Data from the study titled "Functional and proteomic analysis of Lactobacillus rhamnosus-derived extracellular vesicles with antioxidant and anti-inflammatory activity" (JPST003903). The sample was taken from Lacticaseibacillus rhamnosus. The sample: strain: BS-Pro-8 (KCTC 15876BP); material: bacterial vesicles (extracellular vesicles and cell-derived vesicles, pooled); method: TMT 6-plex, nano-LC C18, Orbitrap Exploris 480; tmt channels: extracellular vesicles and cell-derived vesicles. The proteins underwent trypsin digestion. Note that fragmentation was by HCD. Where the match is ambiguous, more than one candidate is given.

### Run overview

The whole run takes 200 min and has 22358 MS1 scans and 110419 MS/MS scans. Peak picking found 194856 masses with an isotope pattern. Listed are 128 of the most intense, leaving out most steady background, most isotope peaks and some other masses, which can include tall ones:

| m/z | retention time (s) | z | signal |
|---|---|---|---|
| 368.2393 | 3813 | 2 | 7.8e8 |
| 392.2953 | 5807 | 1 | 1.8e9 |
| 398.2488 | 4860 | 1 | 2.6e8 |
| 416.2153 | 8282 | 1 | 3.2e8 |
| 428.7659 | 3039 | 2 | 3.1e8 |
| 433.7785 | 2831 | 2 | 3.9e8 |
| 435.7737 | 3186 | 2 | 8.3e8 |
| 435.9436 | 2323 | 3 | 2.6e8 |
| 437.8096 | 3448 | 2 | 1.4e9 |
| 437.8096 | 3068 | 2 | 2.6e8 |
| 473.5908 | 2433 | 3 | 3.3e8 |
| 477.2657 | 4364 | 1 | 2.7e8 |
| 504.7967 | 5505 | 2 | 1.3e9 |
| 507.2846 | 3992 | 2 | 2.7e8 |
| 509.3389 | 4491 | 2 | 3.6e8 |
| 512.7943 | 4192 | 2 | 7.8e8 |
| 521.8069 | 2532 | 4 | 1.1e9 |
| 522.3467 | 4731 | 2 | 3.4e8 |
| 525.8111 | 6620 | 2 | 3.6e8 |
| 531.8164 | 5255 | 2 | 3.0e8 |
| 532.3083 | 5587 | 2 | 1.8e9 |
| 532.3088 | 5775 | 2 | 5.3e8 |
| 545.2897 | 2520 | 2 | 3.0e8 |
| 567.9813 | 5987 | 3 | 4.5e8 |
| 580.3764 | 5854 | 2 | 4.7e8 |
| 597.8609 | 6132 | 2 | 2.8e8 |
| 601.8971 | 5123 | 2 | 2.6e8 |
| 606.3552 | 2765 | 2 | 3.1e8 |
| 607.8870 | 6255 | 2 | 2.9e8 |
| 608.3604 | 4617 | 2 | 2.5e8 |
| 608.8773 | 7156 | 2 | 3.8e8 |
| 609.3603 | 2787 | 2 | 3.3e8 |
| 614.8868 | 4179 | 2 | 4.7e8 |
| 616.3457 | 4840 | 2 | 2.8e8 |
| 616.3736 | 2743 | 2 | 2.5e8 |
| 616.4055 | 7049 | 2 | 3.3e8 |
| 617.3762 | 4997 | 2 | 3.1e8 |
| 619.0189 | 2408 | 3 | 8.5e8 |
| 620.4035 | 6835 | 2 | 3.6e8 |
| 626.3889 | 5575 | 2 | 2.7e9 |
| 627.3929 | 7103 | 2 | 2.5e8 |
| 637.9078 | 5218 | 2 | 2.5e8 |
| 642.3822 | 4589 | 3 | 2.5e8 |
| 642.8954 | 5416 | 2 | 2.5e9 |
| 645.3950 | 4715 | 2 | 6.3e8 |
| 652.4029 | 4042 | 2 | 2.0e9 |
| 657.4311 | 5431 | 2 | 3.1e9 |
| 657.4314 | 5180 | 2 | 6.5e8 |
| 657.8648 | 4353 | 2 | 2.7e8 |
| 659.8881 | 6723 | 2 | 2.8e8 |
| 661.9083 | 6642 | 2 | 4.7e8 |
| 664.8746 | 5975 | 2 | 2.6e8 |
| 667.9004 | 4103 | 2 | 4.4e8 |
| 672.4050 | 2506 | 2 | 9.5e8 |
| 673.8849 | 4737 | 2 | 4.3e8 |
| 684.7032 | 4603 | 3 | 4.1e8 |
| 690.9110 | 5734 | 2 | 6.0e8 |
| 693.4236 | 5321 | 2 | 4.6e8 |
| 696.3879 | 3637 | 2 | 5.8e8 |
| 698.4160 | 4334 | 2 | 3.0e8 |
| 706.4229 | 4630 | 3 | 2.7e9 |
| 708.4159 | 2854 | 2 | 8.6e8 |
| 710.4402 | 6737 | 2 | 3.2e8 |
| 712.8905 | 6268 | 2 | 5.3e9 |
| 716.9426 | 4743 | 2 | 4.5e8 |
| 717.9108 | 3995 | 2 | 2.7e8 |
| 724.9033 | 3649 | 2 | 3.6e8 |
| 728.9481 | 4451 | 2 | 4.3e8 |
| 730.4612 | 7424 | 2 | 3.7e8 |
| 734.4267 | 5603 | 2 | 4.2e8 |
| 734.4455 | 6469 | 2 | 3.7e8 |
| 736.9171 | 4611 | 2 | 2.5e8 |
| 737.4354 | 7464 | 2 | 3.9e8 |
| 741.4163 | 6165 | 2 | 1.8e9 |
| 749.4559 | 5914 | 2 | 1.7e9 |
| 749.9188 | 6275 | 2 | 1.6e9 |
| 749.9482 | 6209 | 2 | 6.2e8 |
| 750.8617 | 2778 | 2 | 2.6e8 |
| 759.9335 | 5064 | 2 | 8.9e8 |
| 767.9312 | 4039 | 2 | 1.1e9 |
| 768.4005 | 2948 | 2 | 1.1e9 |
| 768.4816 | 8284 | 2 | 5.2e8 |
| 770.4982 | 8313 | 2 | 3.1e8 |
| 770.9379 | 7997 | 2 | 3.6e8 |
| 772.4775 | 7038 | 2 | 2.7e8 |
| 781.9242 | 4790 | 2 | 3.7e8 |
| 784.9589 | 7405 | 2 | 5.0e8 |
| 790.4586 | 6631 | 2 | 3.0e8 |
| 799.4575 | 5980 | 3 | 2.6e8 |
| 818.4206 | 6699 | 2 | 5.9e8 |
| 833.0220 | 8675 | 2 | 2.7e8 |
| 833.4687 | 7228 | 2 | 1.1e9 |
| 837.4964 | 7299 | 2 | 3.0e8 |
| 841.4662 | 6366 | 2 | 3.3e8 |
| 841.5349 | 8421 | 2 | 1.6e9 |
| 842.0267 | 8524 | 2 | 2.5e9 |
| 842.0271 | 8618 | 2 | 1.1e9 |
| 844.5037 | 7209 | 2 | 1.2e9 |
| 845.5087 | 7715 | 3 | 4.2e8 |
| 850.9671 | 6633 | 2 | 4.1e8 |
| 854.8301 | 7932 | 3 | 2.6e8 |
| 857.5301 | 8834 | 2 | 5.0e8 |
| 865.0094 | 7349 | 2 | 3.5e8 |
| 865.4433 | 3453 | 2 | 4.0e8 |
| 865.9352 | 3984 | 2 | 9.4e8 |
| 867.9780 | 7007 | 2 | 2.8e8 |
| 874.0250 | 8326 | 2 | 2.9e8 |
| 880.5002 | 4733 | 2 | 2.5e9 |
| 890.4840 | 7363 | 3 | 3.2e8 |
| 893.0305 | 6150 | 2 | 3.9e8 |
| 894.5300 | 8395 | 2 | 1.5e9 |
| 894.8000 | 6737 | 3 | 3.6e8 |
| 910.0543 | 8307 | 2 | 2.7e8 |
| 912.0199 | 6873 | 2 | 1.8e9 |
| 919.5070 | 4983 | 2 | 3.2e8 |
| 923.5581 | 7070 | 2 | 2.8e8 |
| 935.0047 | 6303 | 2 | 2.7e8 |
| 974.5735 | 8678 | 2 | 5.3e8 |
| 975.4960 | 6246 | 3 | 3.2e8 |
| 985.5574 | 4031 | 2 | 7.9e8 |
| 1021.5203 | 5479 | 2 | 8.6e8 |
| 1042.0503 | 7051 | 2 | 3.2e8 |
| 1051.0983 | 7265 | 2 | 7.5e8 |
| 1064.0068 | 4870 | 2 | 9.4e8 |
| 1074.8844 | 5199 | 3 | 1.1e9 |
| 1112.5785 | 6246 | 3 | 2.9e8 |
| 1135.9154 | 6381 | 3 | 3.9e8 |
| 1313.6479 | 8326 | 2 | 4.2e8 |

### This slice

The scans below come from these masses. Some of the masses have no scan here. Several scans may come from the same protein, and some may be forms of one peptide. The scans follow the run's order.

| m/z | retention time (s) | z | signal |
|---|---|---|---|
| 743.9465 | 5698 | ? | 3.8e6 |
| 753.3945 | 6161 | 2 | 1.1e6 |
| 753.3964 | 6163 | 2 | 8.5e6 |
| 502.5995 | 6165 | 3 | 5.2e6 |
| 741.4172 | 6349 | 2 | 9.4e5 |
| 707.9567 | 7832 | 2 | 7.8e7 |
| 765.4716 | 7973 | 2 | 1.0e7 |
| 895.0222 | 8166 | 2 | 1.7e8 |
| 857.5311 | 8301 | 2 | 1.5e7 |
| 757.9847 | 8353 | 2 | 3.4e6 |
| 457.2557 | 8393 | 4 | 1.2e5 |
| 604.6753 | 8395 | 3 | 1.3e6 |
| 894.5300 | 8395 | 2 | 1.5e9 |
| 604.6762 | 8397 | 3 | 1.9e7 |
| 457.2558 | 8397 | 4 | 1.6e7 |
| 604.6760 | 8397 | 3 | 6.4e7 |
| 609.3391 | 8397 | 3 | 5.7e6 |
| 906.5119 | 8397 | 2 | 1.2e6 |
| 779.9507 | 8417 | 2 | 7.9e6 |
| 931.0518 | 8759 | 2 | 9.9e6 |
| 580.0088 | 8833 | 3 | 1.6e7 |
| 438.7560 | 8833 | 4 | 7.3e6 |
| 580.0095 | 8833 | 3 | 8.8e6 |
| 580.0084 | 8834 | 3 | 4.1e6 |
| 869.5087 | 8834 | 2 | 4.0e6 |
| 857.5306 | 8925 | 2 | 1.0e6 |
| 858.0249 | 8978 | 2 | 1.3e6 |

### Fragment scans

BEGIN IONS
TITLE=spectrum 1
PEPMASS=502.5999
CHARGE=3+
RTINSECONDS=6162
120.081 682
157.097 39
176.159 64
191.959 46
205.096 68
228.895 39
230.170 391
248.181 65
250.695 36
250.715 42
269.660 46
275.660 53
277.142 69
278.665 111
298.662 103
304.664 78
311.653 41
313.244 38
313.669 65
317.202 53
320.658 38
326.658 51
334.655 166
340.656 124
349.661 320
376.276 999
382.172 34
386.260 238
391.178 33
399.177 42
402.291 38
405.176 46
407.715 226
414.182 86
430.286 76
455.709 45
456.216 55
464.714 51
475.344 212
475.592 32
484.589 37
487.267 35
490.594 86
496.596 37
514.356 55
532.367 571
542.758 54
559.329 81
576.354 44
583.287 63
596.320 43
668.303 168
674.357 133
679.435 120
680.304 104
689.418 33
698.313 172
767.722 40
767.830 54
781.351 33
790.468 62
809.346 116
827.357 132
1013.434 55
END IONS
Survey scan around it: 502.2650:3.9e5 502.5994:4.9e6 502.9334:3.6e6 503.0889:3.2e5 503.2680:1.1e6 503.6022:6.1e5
Sequences that fit:
1. (+229.16)-SIEDEFGVK(+229.16) + an aluminium ion in place of three protons (+23.958 Da) (site open) (probable, 90%)
Protein: Large ribosomal subunit protein bL12 (rplL, A0A171J6U3)
Peak labels:
- 120.081: Imm-F
- 157.097: internal GV
- 205.096: internal FG
- 230.170: whole tag
- 317.202: b1
- 376.276: y1
- 402.291: a2
- 430.286: b2
- 475.344: y2
- 496.596: precursor-H2O³⁺
- 514.356: y3-H2O
- 532.367: y3
- 559.329: b3
- 679.435: y4
- 680.304: b4-H2O
- 698.313: b4
- 790.468: y5-H2O
- 809.346: b5-H2O
- 827.357: b5
- 1013.434: b7-H2O

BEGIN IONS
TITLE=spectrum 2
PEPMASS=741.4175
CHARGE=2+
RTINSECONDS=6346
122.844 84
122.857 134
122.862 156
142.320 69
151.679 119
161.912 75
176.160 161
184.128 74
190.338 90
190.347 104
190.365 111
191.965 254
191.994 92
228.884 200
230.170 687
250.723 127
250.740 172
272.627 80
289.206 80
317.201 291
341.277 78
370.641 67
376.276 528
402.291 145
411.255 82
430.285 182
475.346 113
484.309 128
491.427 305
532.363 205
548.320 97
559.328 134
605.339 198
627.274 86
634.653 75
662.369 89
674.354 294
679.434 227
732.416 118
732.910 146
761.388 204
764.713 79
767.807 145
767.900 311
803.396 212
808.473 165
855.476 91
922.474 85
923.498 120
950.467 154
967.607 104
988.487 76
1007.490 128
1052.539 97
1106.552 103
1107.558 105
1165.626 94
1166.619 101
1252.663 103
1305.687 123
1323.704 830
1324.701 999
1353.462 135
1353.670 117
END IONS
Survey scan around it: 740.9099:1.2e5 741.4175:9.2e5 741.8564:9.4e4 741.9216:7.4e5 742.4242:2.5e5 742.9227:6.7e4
Against scan 1, the neutral mass is about 23.96 Da lighter. Recurring here: scan 1's b1, b2, b3, y1, y2, y3 and y4. Shifted by that mass: scan 1's b4 to 674.354, b5 to 803.396.
Sequences that fit:
1. (+229.16)-SIEDEFGVK(+229.16) (confident, 99%)
Protein: Large ribosomal subunit protein bL12 (rplL, A0A171J6U3)
Peak labels:
- 230.170: whole tag
- 289.206: a1
- 317.201: b1
- 376.276: y1
- 402.291: a2
- 430.285: b2
- 475.346: y2
- 532.363: y3
- 559.328: b3
- 674.354: b4
- 679.434: y4
- 732.416: precursor-H2O²⁺
- 732.910: precursor-NH3²⁺
- 803.396: b5
- 808.473: y5
- 922.474: a6
- 923.498: y6
- 950.467: b6
- 1007.490: b7
- 1052.539: y7
- 1106.552: b8
- 1107.558: b8 iso1
- 1165.626: y8

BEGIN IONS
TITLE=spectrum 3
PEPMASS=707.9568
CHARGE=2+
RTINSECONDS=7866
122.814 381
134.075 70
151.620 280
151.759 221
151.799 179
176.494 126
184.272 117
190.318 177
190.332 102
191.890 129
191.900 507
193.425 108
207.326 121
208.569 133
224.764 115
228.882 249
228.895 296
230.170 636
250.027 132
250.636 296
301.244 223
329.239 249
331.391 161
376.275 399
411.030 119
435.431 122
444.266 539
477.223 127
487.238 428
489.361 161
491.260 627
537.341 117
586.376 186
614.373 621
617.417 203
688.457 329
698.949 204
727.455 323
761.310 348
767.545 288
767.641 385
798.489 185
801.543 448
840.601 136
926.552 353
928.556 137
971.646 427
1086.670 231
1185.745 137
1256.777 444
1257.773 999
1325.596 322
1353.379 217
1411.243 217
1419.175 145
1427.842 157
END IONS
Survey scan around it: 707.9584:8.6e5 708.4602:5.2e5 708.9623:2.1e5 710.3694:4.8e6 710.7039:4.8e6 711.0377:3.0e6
Sequences that fit:
1. (+229.16)-VDGIIAQLK(+229.16) (confident, 99%)
Protein: Large ribosomal subunit protein bL12 (rplL, A0A171J6U3)
Peak labels:
- 230.170: whole tag
- 301.244: a1
- 329.239: b1
- 376.275: y1
- 444.266: b2
- 489.361: y2
- 586.376: a4
- 614.373: b4
- 617.417: y3
- 688.457: y4
- 698.949: precursor-H2O²⁺
- 727.455: b5
- 798.489: b6
- 801.543: y5
- 926.552: b7
- 971.646: y7
- 1086.670: y8

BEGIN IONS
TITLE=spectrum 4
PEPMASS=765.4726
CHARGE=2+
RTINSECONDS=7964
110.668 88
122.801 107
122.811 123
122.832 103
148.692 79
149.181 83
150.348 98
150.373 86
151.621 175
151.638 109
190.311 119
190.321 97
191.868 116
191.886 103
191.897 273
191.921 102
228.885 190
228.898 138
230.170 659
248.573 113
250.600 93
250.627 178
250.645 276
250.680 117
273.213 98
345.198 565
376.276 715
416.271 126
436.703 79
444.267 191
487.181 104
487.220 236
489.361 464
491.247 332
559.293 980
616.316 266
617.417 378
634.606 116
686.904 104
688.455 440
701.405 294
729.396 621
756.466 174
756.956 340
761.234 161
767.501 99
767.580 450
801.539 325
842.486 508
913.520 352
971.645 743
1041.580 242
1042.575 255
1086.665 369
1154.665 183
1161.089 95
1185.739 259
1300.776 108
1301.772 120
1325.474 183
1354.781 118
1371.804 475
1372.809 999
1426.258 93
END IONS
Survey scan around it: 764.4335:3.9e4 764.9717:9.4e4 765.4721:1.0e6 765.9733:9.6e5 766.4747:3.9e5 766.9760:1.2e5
Compared with scan 3, this peptide measures about 115.03 Da heavier. Shared peaks include that scan's y1, y2, y3, y4, y5, y7 and y8. Moved by the same mass: that scan's b1 to 444.267 (b2 here), b2 to 559.293 (b3 here), b4 to 729.396 (b5 here), b5 to 842.486 (b6 here), b6 to 913.520 (b7 here).
Sequences that fit:
1. (+229.16)-DVDGIIAQLK(+229.16) (confident, 99%)
Protein: Large ribosomal subunit protein bL12 (rplL, A0A171J6U3)
Peak labels:
- 230.170: whole tag
- 345.198: b1
- 376.276: y1
- 416.271: a2
- 444.267: b2
- 489.361: y2
- 559.293: b3
- 616.316: b4
- 617.417: y3
- 688.455: y4
- 701.405: a5
- 729.396: b5
- 756.466: precursor-H2O²⁺
- 756.956: precursor-NH3²⁺
- 801.539: y5
- 842.486: b6
- 913.520: b7
- 971.645: y7
- 1041.580: b8
- 1042.575: b8 iso1
- 1086.665: y8
- 1154.665: b9
- 1185.739: y9

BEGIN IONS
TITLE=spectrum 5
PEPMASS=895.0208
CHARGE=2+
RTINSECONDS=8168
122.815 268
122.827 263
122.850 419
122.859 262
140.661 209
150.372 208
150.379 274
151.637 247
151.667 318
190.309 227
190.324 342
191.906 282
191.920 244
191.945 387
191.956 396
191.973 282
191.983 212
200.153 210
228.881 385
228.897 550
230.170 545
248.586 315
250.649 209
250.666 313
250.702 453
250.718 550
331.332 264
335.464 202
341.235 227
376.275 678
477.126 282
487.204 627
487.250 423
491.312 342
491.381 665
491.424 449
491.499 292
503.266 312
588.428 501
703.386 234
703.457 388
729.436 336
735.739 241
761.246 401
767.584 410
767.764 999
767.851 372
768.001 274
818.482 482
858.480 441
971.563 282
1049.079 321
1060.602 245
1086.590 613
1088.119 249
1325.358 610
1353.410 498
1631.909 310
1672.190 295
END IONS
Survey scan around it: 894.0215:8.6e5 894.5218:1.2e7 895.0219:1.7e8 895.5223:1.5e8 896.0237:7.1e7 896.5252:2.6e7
Sequences that fit:
1. (+229.16)-DASILELN(+0.98)DLVK(+229.16) (confident, 99%)
Protein: Large ribosomal subunit protein bL12 (rplL, A0A171J6U3)
Peak labels:
- 230.170: whole tag
- 376.275: y1
- 503.266: b3
- 588.428: y3
- 703.457: y4
- 729.436: b5
- 818.482: y5
- 858.480: b6
- 971.563: b7
- 1060.602: y7
- 1086.590: b8

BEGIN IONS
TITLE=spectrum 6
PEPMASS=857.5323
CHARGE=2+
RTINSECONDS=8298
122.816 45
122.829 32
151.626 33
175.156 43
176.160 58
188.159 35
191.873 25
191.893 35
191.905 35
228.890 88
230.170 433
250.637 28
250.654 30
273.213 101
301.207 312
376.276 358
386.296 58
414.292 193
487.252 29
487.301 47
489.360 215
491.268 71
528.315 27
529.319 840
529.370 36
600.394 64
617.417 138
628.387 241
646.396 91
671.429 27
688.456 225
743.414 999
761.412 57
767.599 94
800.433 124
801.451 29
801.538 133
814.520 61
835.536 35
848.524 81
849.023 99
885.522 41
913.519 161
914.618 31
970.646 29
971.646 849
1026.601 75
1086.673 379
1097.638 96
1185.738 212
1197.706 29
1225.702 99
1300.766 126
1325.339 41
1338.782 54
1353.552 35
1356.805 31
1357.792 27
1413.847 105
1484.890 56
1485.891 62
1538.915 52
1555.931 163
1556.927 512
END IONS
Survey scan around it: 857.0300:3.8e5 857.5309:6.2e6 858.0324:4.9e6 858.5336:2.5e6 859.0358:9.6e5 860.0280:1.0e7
Against scan 4, this peptide measures about 184.12 Da heavier. Shared peaks include that scan's y1, y2, y3, y4, y5, y7, y8 and y9. Moved by the same mass: that scan's b1 to 529.319 (b3 here), b2 to 628.387 (b4 here), b3 to 743.414 (b5 here), b4 to 800.433 (b6 here), b5 to 913.519 (b7 here).
Sequences that fit:
1. (+229.16)-ALDVDGIIAQLK(+229.16) (confident, 99%)
Protein: Large ribosomal subunit protein bL12 (rplL, A0A171J6U3)
Peak labels:
- 230.170: whole tag
- 273.213: a1
- 301.207: b1
- 376.276: y1
- 386.296: a2
- 414.292: b2
- 489.360: y2
- 529.319: b3
- 600.394: y3-NH3
- 617.417: y3
- 628.387: b4
- 671.429: y4-NH3
- 688.456: y4
- 743.414: b5
- 800.433: b6
- 801.538: y5
- 848.524: precursor-H2O²⁺
- 849.023: precursor-NH3²⁺
- 885.522: a7
- 913.519: b7
- 914.618: y6
- 971.646: y7
- 1026.601: b8
- 1086.673: y8
- 1097.638: b9
- 1185.738: y9
- 1197.706: a10
- 1225.702: b10
- 1300.766: y10
- 1338.782: b11
- 1413.847: y11

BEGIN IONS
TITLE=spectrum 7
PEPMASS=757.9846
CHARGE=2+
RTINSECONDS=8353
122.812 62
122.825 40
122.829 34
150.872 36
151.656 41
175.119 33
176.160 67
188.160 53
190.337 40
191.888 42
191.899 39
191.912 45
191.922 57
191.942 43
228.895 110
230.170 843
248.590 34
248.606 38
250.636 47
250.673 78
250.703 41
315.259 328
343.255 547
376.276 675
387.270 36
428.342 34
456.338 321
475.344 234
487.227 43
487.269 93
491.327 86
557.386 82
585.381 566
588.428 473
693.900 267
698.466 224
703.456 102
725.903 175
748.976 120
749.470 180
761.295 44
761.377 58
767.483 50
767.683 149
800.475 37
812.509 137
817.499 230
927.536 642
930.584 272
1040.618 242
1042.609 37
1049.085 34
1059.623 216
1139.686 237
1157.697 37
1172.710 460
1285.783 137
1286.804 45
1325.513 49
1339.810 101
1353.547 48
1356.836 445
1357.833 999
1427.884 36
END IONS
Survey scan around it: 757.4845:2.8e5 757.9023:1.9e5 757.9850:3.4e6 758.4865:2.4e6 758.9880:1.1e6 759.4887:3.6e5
Relative to scan 5, the neutral mass is about 274.07 Da lighter. Shared peaks include scan 5's y1, y3 and y4. Shifted by that mass: scan 5's b8 to 812.509 (b5 here).
Sequences that fit:
1. (+229.16)-ILELNDLVK(+229.16) (confident, 99%)
Protein: Large ribosomal subunit protein bL12 (rplL, A0A171J6U3)
Peak labels:
- 230.170: whole tag
- 315.259: a1
- 343.255: b1
- 376.276: y1
- 428.342: a2
- 456.338: b2
- 475.344: y2
- 557.386: a3
- 585.381: b3
- 588.428: y3
- 698.466: b4
- 703.456: y4
- 748.976: precursor-H2O²⁺
- 749.470: precursor-NH3²⁺
- 800.475: y5-NH3
- 812.509: b5
- 817.499: y5
- 927.536: b6
- 930.584: y6
- 1040.618: b7
- 1042.609: y7-NH3
- 1059.623: y7
- 1139.686: b8
- 1172.710: y8

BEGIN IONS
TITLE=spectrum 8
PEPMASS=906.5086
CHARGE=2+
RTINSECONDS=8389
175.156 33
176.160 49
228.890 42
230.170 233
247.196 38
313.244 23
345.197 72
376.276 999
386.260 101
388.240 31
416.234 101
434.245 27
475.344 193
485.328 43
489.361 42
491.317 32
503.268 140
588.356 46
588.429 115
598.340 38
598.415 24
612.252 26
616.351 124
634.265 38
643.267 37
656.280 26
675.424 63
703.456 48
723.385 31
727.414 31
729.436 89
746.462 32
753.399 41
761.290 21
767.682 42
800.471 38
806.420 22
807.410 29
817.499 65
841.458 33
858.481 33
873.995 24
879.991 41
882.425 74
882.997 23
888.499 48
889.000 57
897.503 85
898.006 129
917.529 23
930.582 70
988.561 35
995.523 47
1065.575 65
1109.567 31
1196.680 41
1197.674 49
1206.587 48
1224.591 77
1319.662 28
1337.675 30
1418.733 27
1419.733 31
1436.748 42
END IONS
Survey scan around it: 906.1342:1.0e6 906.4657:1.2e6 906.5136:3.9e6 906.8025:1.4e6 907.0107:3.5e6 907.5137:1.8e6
Relative to scan 5, this peptide measures about 22.98 Da heavier. The peaks in common include scan 5's b3, b5, y1, y3 and y4. Moved by the same mass: scan 5's b8 to 1109.567.
Sequences that fit:
1. (+229.16)-DASILELNDLVK(+229.16), carrying an aluminium ion in place of three protons (+23.958 Da) at an undetermined site (probable, 90%)
Protein: Large ribosomal subunit protein bL12 (rplL, A0A171J6U3)
Peak labels:
- 230.170: whole tag
- 345.197: b1
- 376.276: y1
- 388.240: a2
- 416.234: b2
- 475.344: y2
- 503.268: b3
- 588.356: a4
- 588.429: y3
- 598.340: b4-H2O
- 616.351: b4
- 703.456: y4
- 729.436: b5
- 800.471: y5-NH3
- 817.499: y5
- 897.503: precursor-H2O²⁺
- 898.006: precursor-H2O²⁺ iso1
- 930.582: y6
- 995.523: b7
- 1065.575: y7-H2O
- 1109.567: b8
- 1206.587: b9-H2O
- 1224.591: b9
- 1319.662: b10-H2O
- 1337.675: b10
- 1418.733: b11-H2O
- 1419.733: b11-H2O iso1
- 1436.748: b11

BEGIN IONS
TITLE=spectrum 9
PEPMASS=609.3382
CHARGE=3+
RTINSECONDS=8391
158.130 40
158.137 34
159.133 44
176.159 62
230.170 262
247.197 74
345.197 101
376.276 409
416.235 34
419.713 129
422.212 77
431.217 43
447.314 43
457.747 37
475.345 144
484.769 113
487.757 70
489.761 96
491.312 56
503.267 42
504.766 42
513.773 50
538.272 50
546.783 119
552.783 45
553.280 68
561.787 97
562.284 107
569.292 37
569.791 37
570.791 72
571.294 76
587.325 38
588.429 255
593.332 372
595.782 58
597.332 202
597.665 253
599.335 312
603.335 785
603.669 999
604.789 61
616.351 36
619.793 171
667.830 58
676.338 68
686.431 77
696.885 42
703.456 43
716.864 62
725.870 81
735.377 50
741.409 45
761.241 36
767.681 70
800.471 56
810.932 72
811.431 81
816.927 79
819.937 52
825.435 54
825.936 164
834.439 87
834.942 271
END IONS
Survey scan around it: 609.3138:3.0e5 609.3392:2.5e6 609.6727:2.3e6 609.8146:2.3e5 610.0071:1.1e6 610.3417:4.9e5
Compared with scan 8, the neutral mass is about 13.99 Da heavier. Shared peaks include that scan's b1, b2, b3, b4, y1, y2 and y3.
Sequences that fit:
1. (+229.16)-DASILELNDLVK(+229.16) + a calcium ion in place of two protons (+37.947 Da) (site open) (probable, 90%)
Protein: Large ribosomal subunit protein bL12 (rplL, A0A171J6U3)
Peak labels:
- 230.170: whole tag
- 345.197: b1
- 376.276: y1
- 416.235: b2
- 419.713: y5-NH3²⁺
- 475.345: y2
- 484.769: y6²⁺
- 503.267: b3
- 588.429: y3
- 603.335: precursor-H2O³⁺
- 603.669: precursor-NH3³⁺
- 616.351: b4
- 696.885: y10-H2O²⁺
- 741.409: y4

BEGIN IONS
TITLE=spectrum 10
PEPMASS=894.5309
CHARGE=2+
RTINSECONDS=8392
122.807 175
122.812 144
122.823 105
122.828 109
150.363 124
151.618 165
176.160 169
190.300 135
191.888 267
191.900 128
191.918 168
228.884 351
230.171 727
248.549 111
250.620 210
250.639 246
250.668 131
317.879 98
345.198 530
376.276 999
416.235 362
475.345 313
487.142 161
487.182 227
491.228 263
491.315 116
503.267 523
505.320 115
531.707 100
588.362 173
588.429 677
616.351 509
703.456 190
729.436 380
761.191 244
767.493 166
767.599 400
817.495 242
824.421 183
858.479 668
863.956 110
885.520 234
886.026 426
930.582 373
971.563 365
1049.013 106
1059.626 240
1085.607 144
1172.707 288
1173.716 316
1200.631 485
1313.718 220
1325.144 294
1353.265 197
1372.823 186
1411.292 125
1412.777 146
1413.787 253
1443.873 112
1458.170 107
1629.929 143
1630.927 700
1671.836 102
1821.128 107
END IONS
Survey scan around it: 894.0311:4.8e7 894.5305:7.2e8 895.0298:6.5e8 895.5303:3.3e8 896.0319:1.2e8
Compared with scan 5, the neutral mass is about 0.98 Da lighter. The peaks in common include that scan's b3, b5, b6, b7, y1, y3 and y4. Shifted by that mass: scan 5's b8 to 1085.607, y5 to 817.495, y7 to 1059.626.
Sequences that fit:
1. (+229.16)-DASILELNDLVK(+229.16) (confident, 99%)
Protein: Large ribosomal subunit protein bL12 (rplL, A0A171J6U3)
Peak labels:
- 230.171: whole tag
- 345.198: b1
- 376.276: y1
- 416.235: b2
- 475.345: y2
- 503.267: b3
- 588.429: y3
- 616.351: b4
- 703.456: y4
- 729.436: b5
- 817.495: y5
- 858.479: b6
- 885.520: precursor-H2O²⁺
- 886.026: precursor-H2O²⁺ iso1
- 930.582: y6
- 971.563: b7
- 1059.626: y7
- 1085.607: b8
- 1172.707: y8
- 1173.716: y8 iso1
- 1200.631: b9
- 1313.718: b10
- 1372.823: y10
- 1412.777: b11
- 1443.873: y11

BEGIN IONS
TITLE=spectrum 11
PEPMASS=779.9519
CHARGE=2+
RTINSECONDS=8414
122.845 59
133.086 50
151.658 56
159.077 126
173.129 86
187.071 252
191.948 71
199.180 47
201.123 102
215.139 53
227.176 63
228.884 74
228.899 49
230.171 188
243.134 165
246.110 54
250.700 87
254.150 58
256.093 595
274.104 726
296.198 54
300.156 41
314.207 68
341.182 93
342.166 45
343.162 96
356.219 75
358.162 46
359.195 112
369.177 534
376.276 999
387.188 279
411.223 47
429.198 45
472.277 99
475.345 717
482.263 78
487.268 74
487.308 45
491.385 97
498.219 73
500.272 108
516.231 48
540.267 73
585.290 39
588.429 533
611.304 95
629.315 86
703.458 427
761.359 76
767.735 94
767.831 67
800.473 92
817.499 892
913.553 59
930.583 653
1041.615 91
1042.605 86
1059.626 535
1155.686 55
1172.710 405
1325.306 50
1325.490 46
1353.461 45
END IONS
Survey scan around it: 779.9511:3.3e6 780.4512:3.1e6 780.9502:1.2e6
Against scan 10, the neutral mass is about 229.16 Da lighter. Shared peaks include that scan's y1, y2, y3, y4, y5, y6, y7 and y8. Moved by the same mass: that scan's b2 to 187.071, b3 to 274.104, b4 to 387.188, b5 to 500.272, b6 to 629.315.
Sequences that fit:
1. DASILELNDLVK(+229.16) (confident, 99%)
Protein: Large ribosomal subunit protein bL12 (rplL, A0A171J6U3)
Peak labels:
- 159.077: a2
- 173.129: internal SI-CO
- 187.071: b2
- 199.180: internal IL-CO
- 201.123: internal SI
- 215.139: internal LE-CO
- 227.176: internal IL
- 230.171: whole tag
- 243.134: internal LE
- 246.110: a3
- 256.093: b3-H2O
- 274.104: b3
- 296.198: internal SIL-H2O
- 314.207: internal SIL
- 343.162: internal LND
- 356.219: internal ILE
- 359.195: a4
- 369.177: b4-H2O
- 376.276: y1
- 387.188: b4
- 472.277: a5
- 475.345: y2
- 482.263: b5-H2O
- 500.272: b5
- 588.429: y3
- 611.304: b6-H2O
- 629.315: b6
- 703.458: y4
- 800.473: y5-NH3
- 817.499: y5
- 913.553: y6-NH3
- 930.583: y6
- 1041.615: y7-H2O
- 1042.605: y7-NH3
- 1059.626: y7
- 1155.686: y8-NH3
- 1172.710: y8

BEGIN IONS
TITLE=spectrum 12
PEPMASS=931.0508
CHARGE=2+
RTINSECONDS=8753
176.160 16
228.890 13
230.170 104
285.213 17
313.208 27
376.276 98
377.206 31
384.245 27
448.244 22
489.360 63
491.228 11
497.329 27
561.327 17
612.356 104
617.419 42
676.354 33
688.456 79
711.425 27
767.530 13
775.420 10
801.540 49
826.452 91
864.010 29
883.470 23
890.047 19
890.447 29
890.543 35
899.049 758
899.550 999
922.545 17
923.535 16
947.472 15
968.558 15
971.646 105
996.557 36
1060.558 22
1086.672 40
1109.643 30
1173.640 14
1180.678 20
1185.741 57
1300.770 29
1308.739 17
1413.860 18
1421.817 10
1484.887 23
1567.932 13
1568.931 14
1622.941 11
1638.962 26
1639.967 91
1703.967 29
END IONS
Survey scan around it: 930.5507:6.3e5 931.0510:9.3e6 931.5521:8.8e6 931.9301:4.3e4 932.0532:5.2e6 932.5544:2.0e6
Against scan 6, this peptide measures about 147.04 Da heavier. The peaks in common include scan 6's y3, y4, y5, y7, y8, y9, y10 and y11. Shifted by that mass: scan 6's b1 to 448.244 (b2 here), b2 to 561.327 (b3 here), b3 to 676.354 (b4 here), b4 to 775.420 (b5 here), b5 to 890.447 (b6 here).
Sequences that fit:
1. (+229.16)-M(+15.99)ALDVDGIIAQLK(+229.16) (confident, 99%)
Protein: Large ribosomal subunit protein bL12 (rplL, A0A171J6U3)
Peak labels:
- 230.170: whole tag
- 376.276: y1
- 377.206: b1
- 384.245: b2-CH4SO
- 448.244: b2
- 489.360: y2
- 497.329: b3-CH4SO
- 561.327: b3
- 612.356: b4-CH4SO
- 617.419: y3
- 676.354: b4
- 688.456: y4
- 711.425: b5-CH4SO
- 775.420: b5
- 801.540: y5
- 826.452: b6-CH4SO
- 883.470: b7-CH4SO
- 890.447: b6
- 899.049: precursor-CH4SO²⁺
- 899.550: precursor-CH4SO²⁺ iso1
- 947.472: b7
- 971.646: y7
- 996.557: b8-CH4SO
- 1060.558: b8
- 1086.672: y8
- 1109.643: b9-CH4SO
- 1173.640: b9
- 1180.678: b10-CH4SO
- 1185.741: y9
- 1300.770: y10
- 1308.739: b11-CH4SO
- 1413.860: y11
- 1421.817: b12-CH4SO
- 1484.887: y12

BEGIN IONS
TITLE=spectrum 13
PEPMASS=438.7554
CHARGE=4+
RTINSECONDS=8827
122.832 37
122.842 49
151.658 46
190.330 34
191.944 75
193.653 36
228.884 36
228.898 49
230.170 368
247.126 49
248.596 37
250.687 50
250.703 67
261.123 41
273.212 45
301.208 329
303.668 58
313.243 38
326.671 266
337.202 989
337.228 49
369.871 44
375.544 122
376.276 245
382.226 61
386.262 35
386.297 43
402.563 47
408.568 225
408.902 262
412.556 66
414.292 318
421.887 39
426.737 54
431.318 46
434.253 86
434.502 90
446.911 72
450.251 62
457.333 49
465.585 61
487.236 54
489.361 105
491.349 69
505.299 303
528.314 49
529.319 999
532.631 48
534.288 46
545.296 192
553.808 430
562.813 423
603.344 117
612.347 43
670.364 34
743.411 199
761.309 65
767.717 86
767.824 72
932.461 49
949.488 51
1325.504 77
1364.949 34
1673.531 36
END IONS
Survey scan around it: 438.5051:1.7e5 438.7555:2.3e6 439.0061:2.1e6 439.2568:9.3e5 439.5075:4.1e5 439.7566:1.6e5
Sequences that fit: unknown

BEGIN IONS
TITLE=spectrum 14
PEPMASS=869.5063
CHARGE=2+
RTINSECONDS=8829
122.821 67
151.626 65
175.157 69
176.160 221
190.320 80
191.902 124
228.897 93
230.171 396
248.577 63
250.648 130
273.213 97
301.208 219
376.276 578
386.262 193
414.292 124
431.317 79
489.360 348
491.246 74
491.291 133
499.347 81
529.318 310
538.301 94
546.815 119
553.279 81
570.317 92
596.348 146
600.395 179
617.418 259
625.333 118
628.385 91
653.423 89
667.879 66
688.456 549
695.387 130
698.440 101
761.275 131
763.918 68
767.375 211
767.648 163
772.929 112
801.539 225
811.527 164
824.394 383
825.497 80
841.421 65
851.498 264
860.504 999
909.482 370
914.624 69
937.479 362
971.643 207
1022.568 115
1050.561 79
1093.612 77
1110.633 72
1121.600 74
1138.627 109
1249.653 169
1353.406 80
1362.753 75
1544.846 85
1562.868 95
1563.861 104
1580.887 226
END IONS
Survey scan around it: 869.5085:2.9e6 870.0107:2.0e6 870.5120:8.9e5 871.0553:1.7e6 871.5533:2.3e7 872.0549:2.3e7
Compared with scan 6, the neutral mass is about 23.95 Da heavier. The peaks in common include that scan's b4, y1, y2, y3, y4, y5, y6 and y7. Shifted by that mass: scan 6's b5 to 767.375, b6 to 824.394, b7 to 937.479, b8 to 1050.561, b9 to 1121.600.
Sequences that fit:
1. (+229.16)-ALDVDGIIAQLK(+229.16), carrying an aluminium ion in place of three protons (+23.958 Da) at an undetermined site (probable, 90%)
Protein: Large ribosomal subunit protein bL12 (rplL, A0A171J6U3)
Peak labels:
- 230.171: whole tag
- 273.213: a1
- 301.208: b1
- 376.276: y1
- 414.292: b2
- 489.360: y2
- 529.318: b3
- 546.815: y8-H2O²⁺
- 596.348: y9-H2O²⁺
- 600.395: y3-NH3
- 617.418: y3
- 628.385: b4
- 688.456: y4
- 767.375: b5
- 801.539: y5
- 824.394: b6
- 860.504: precursor-H2O²⁺
- 909.482: a7
- 914.624: y6
- 937.479: b7
- 971.643: y7
- 1022.568: a8
- 1050.561: b8
- 1093.612: y8-NH3
- 1110.633: y8
- 1121.600: b9
- 1249.653: b10
- 1362.753: b11

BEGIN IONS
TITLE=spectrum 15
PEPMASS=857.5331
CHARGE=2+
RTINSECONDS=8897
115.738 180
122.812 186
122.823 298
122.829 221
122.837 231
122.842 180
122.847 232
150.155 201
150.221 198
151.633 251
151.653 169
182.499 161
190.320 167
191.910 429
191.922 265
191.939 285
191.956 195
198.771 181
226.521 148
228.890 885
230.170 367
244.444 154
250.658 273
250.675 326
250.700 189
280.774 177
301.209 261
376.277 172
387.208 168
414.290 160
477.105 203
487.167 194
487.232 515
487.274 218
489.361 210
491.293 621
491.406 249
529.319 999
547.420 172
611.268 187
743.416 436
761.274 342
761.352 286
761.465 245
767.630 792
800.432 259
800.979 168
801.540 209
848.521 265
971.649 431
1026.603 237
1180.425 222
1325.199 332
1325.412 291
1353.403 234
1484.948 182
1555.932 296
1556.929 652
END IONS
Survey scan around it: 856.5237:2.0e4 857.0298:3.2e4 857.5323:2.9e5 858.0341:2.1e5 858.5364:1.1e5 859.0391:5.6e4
The same precursor as scan 6, but 10 min later. Recurring here: scan 6's b3, b5, b6, b8, y1, y2, y5 and y7.
Sequences that fit:
1. (+229.16)-ALDVDGIIAQLK(+229.16) (confident, 99%)
Protein: Large ribosomal subunit protein bL12 (rplL, A0A171J6U3)
Peak labels:
- 230.170: whole tag
- 301.209: b1
- 376.277: y1
- 414.290: b2
- 489.361: y2
- 529.319: b3
- 743.416: b5
- 800.432: b6
- 801.540: y5
- 848.521: precursor-H2O²⁺
- 971.649: y7
- 1026.603: b8

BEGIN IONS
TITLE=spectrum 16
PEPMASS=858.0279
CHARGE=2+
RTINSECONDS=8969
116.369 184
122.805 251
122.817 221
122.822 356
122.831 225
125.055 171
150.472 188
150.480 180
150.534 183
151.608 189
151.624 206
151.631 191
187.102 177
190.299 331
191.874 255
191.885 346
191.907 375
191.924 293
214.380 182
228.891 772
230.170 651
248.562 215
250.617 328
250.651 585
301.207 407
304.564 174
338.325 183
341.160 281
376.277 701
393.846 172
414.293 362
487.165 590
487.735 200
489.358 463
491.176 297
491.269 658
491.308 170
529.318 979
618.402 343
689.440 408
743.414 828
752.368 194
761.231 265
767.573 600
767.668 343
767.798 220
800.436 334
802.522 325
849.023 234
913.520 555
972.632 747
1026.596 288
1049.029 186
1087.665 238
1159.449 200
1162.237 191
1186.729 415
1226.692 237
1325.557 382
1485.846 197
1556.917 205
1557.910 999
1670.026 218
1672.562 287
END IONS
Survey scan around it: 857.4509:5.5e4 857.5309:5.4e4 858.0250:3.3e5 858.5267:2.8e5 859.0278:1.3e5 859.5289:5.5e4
Compared with scan 15, this peptide measures about 0.99 Da heavier. The peaks in common include scan 15's b1, b2, b3, b5, b6, b8, y1 and y2. Moved by the same mass: scan 15's y5 to 802.522, y7 to 972.632.
Sequences that fit:
1. (+229.16)-ALDVDGIIAQ(+0.98)LK(+229.16) (confident, 99%)
Protein: Large ribosomal subunit protein bL12 (rplL, A0A171J6U3)
Peak labels:
- 230.170: whole tag
- 301.207: b1
- 376.277: y1
- 414.293: b2
- 489.358: y2
- 529.318: b3
- 618.402: y3
- 689.440: y4
- 743.414: b5
- 800.436: b6
- 802.522: y5
- 849.023: precursor-H2O²⁺
- 913.520: b7
- 972.632: y7
- 1026.596: b8
- 1087.665: y8
- 1186.729: y9
- 1226.692: b10

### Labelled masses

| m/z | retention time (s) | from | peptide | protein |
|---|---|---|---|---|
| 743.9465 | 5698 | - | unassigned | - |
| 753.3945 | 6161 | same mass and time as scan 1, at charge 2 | (+229.16)-SIEDEFGVK(+229.16) plus an aluminium ion in place of three protons (+23.958 Da), site not determined | rplL |
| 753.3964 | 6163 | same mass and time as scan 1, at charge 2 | (+229.16)-SIEDEFGVK(+229.16) + an aluminium ion in place of three protons (+23.958 Da) (site open) | rplL |
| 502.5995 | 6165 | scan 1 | (+229.16)-SIEDEFGVK(+229.16) plus an aluminium ion in place of three protons (+23.958 Da), site not determined | rplL |
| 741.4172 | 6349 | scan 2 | (+229.16)-SIEDEFGVK(+229.16) | rplL |
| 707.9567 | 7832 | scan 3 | (+229.16)-VDGIIAQLK(+229.16) | rplL |
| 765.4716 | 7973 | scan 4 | (+229.16)-DVDGIIAQLK(+229.16) | rplL |
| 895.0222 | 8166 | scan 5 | (+229.16)-DASILELN(+0.98)DLVK(+229.16) | rplL |
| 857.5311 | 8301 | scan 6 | (+229.16)-ALDVDGIIAQLK(+229.16) | rplL |
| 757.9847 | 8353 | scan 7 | (+229.16)-ILELNDLVK(+229.16) | rplL |
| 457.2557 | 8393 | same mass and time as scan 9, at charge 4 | (+229.16)-DASILELNDLVK(+229.16) with a calcium ion in place of two protons (+37.947 Da); the site is not settled | rplL |
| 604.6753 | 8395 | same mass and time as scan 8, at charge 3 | (+229.16)-DASILELNDLVK(+229.16) and an aluminium ion in place of three protons (+23.958 Da), position not fixed by the fragments | rplL |
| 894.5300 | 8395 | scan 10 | (+229.16)-DASILELNDLVK(+229.16) | rplL |
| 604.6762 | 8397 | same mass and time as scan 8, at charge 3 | (+229.16)-DASILELNDLVK(+229.16) + an aluminium ion in place of three protons (+23.958 Da) (site open) | rplL |
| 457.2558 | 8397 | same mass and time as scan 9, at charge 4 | (+229.16)-DASILELNDLVK(+229.16), carrying a calcium ion in place of two protons (+37.947 Da) at an undetermined site | rplL |
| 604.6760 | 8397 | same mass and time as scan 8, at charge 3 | (+229.16)-DASILELNDLVK(+229.16) plus an aluminium ion in place of three protons (+23.958 Da), site not determined | rplL |
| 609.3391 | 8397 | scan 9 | (+229.16)-DASILELNDLVK(+229.16) with a calcium ion in place of two protons (+37.947 Da); the site is not settled | rplL |
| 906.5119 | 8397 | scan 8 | (+229.16)-DASILELNDLVK(+229.16) and an aluminium ion in place of three protons (+23.958 Da), position not fixed by the fragments | rplL |
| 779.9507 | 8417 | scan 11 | DASILELNDLVK(+229.16) | rplL |
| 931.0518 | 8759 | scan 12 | (+229.16)-M(+15.99)ALDVDGIIAQLK(+229.16) | rplL |
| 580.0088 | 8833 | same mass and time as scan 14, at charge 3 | (+229.16)-ALDVDGIIAQLK(+229.16) with an aluminium ion in place of three protons (+23.958 Da) (unlocalised) | rplL |
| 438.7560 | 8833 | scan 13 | unassigned | - |
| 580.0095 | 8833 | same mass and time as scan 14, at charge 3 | (+229.16)-ALDVDGIIAQLK(+229.16), carrying an aluminium ion in place of three protons (+23.958 Da) at an undetermined site | rplL |
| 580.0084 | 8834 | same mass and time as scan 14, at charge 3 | (+229.16)-ALDVDGIIAQLK(+229.16) plus an aluminium ion in place of three protons (+23.958 Da), site not determined | rplL |
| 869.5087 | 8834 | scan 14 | (+229.16)-ALDVDGIIAQLK(+229.16), carrying an aluminium ion in place of three protons (+23.958 Da) at an undetermined site | rplL |
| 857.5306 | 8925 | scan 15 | (+229.16)-ALDVDGIIAQLK(+229.16) | rplL |
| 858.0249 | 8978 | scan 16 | (+229.16)-ALDVDGIIAQ(+0.98)LK(+229.16) | rplL |

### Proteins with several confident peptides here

- Scans 1, 2, 3, 4, 5, 6, 7, 8, 9, 10, 11, 12, 14, 15 and 16: 7 peptides of Large ribosomal subunit protein bL12 (rplL, A0A171J6U3). These scans cover residues 1-34 of its 122 residues.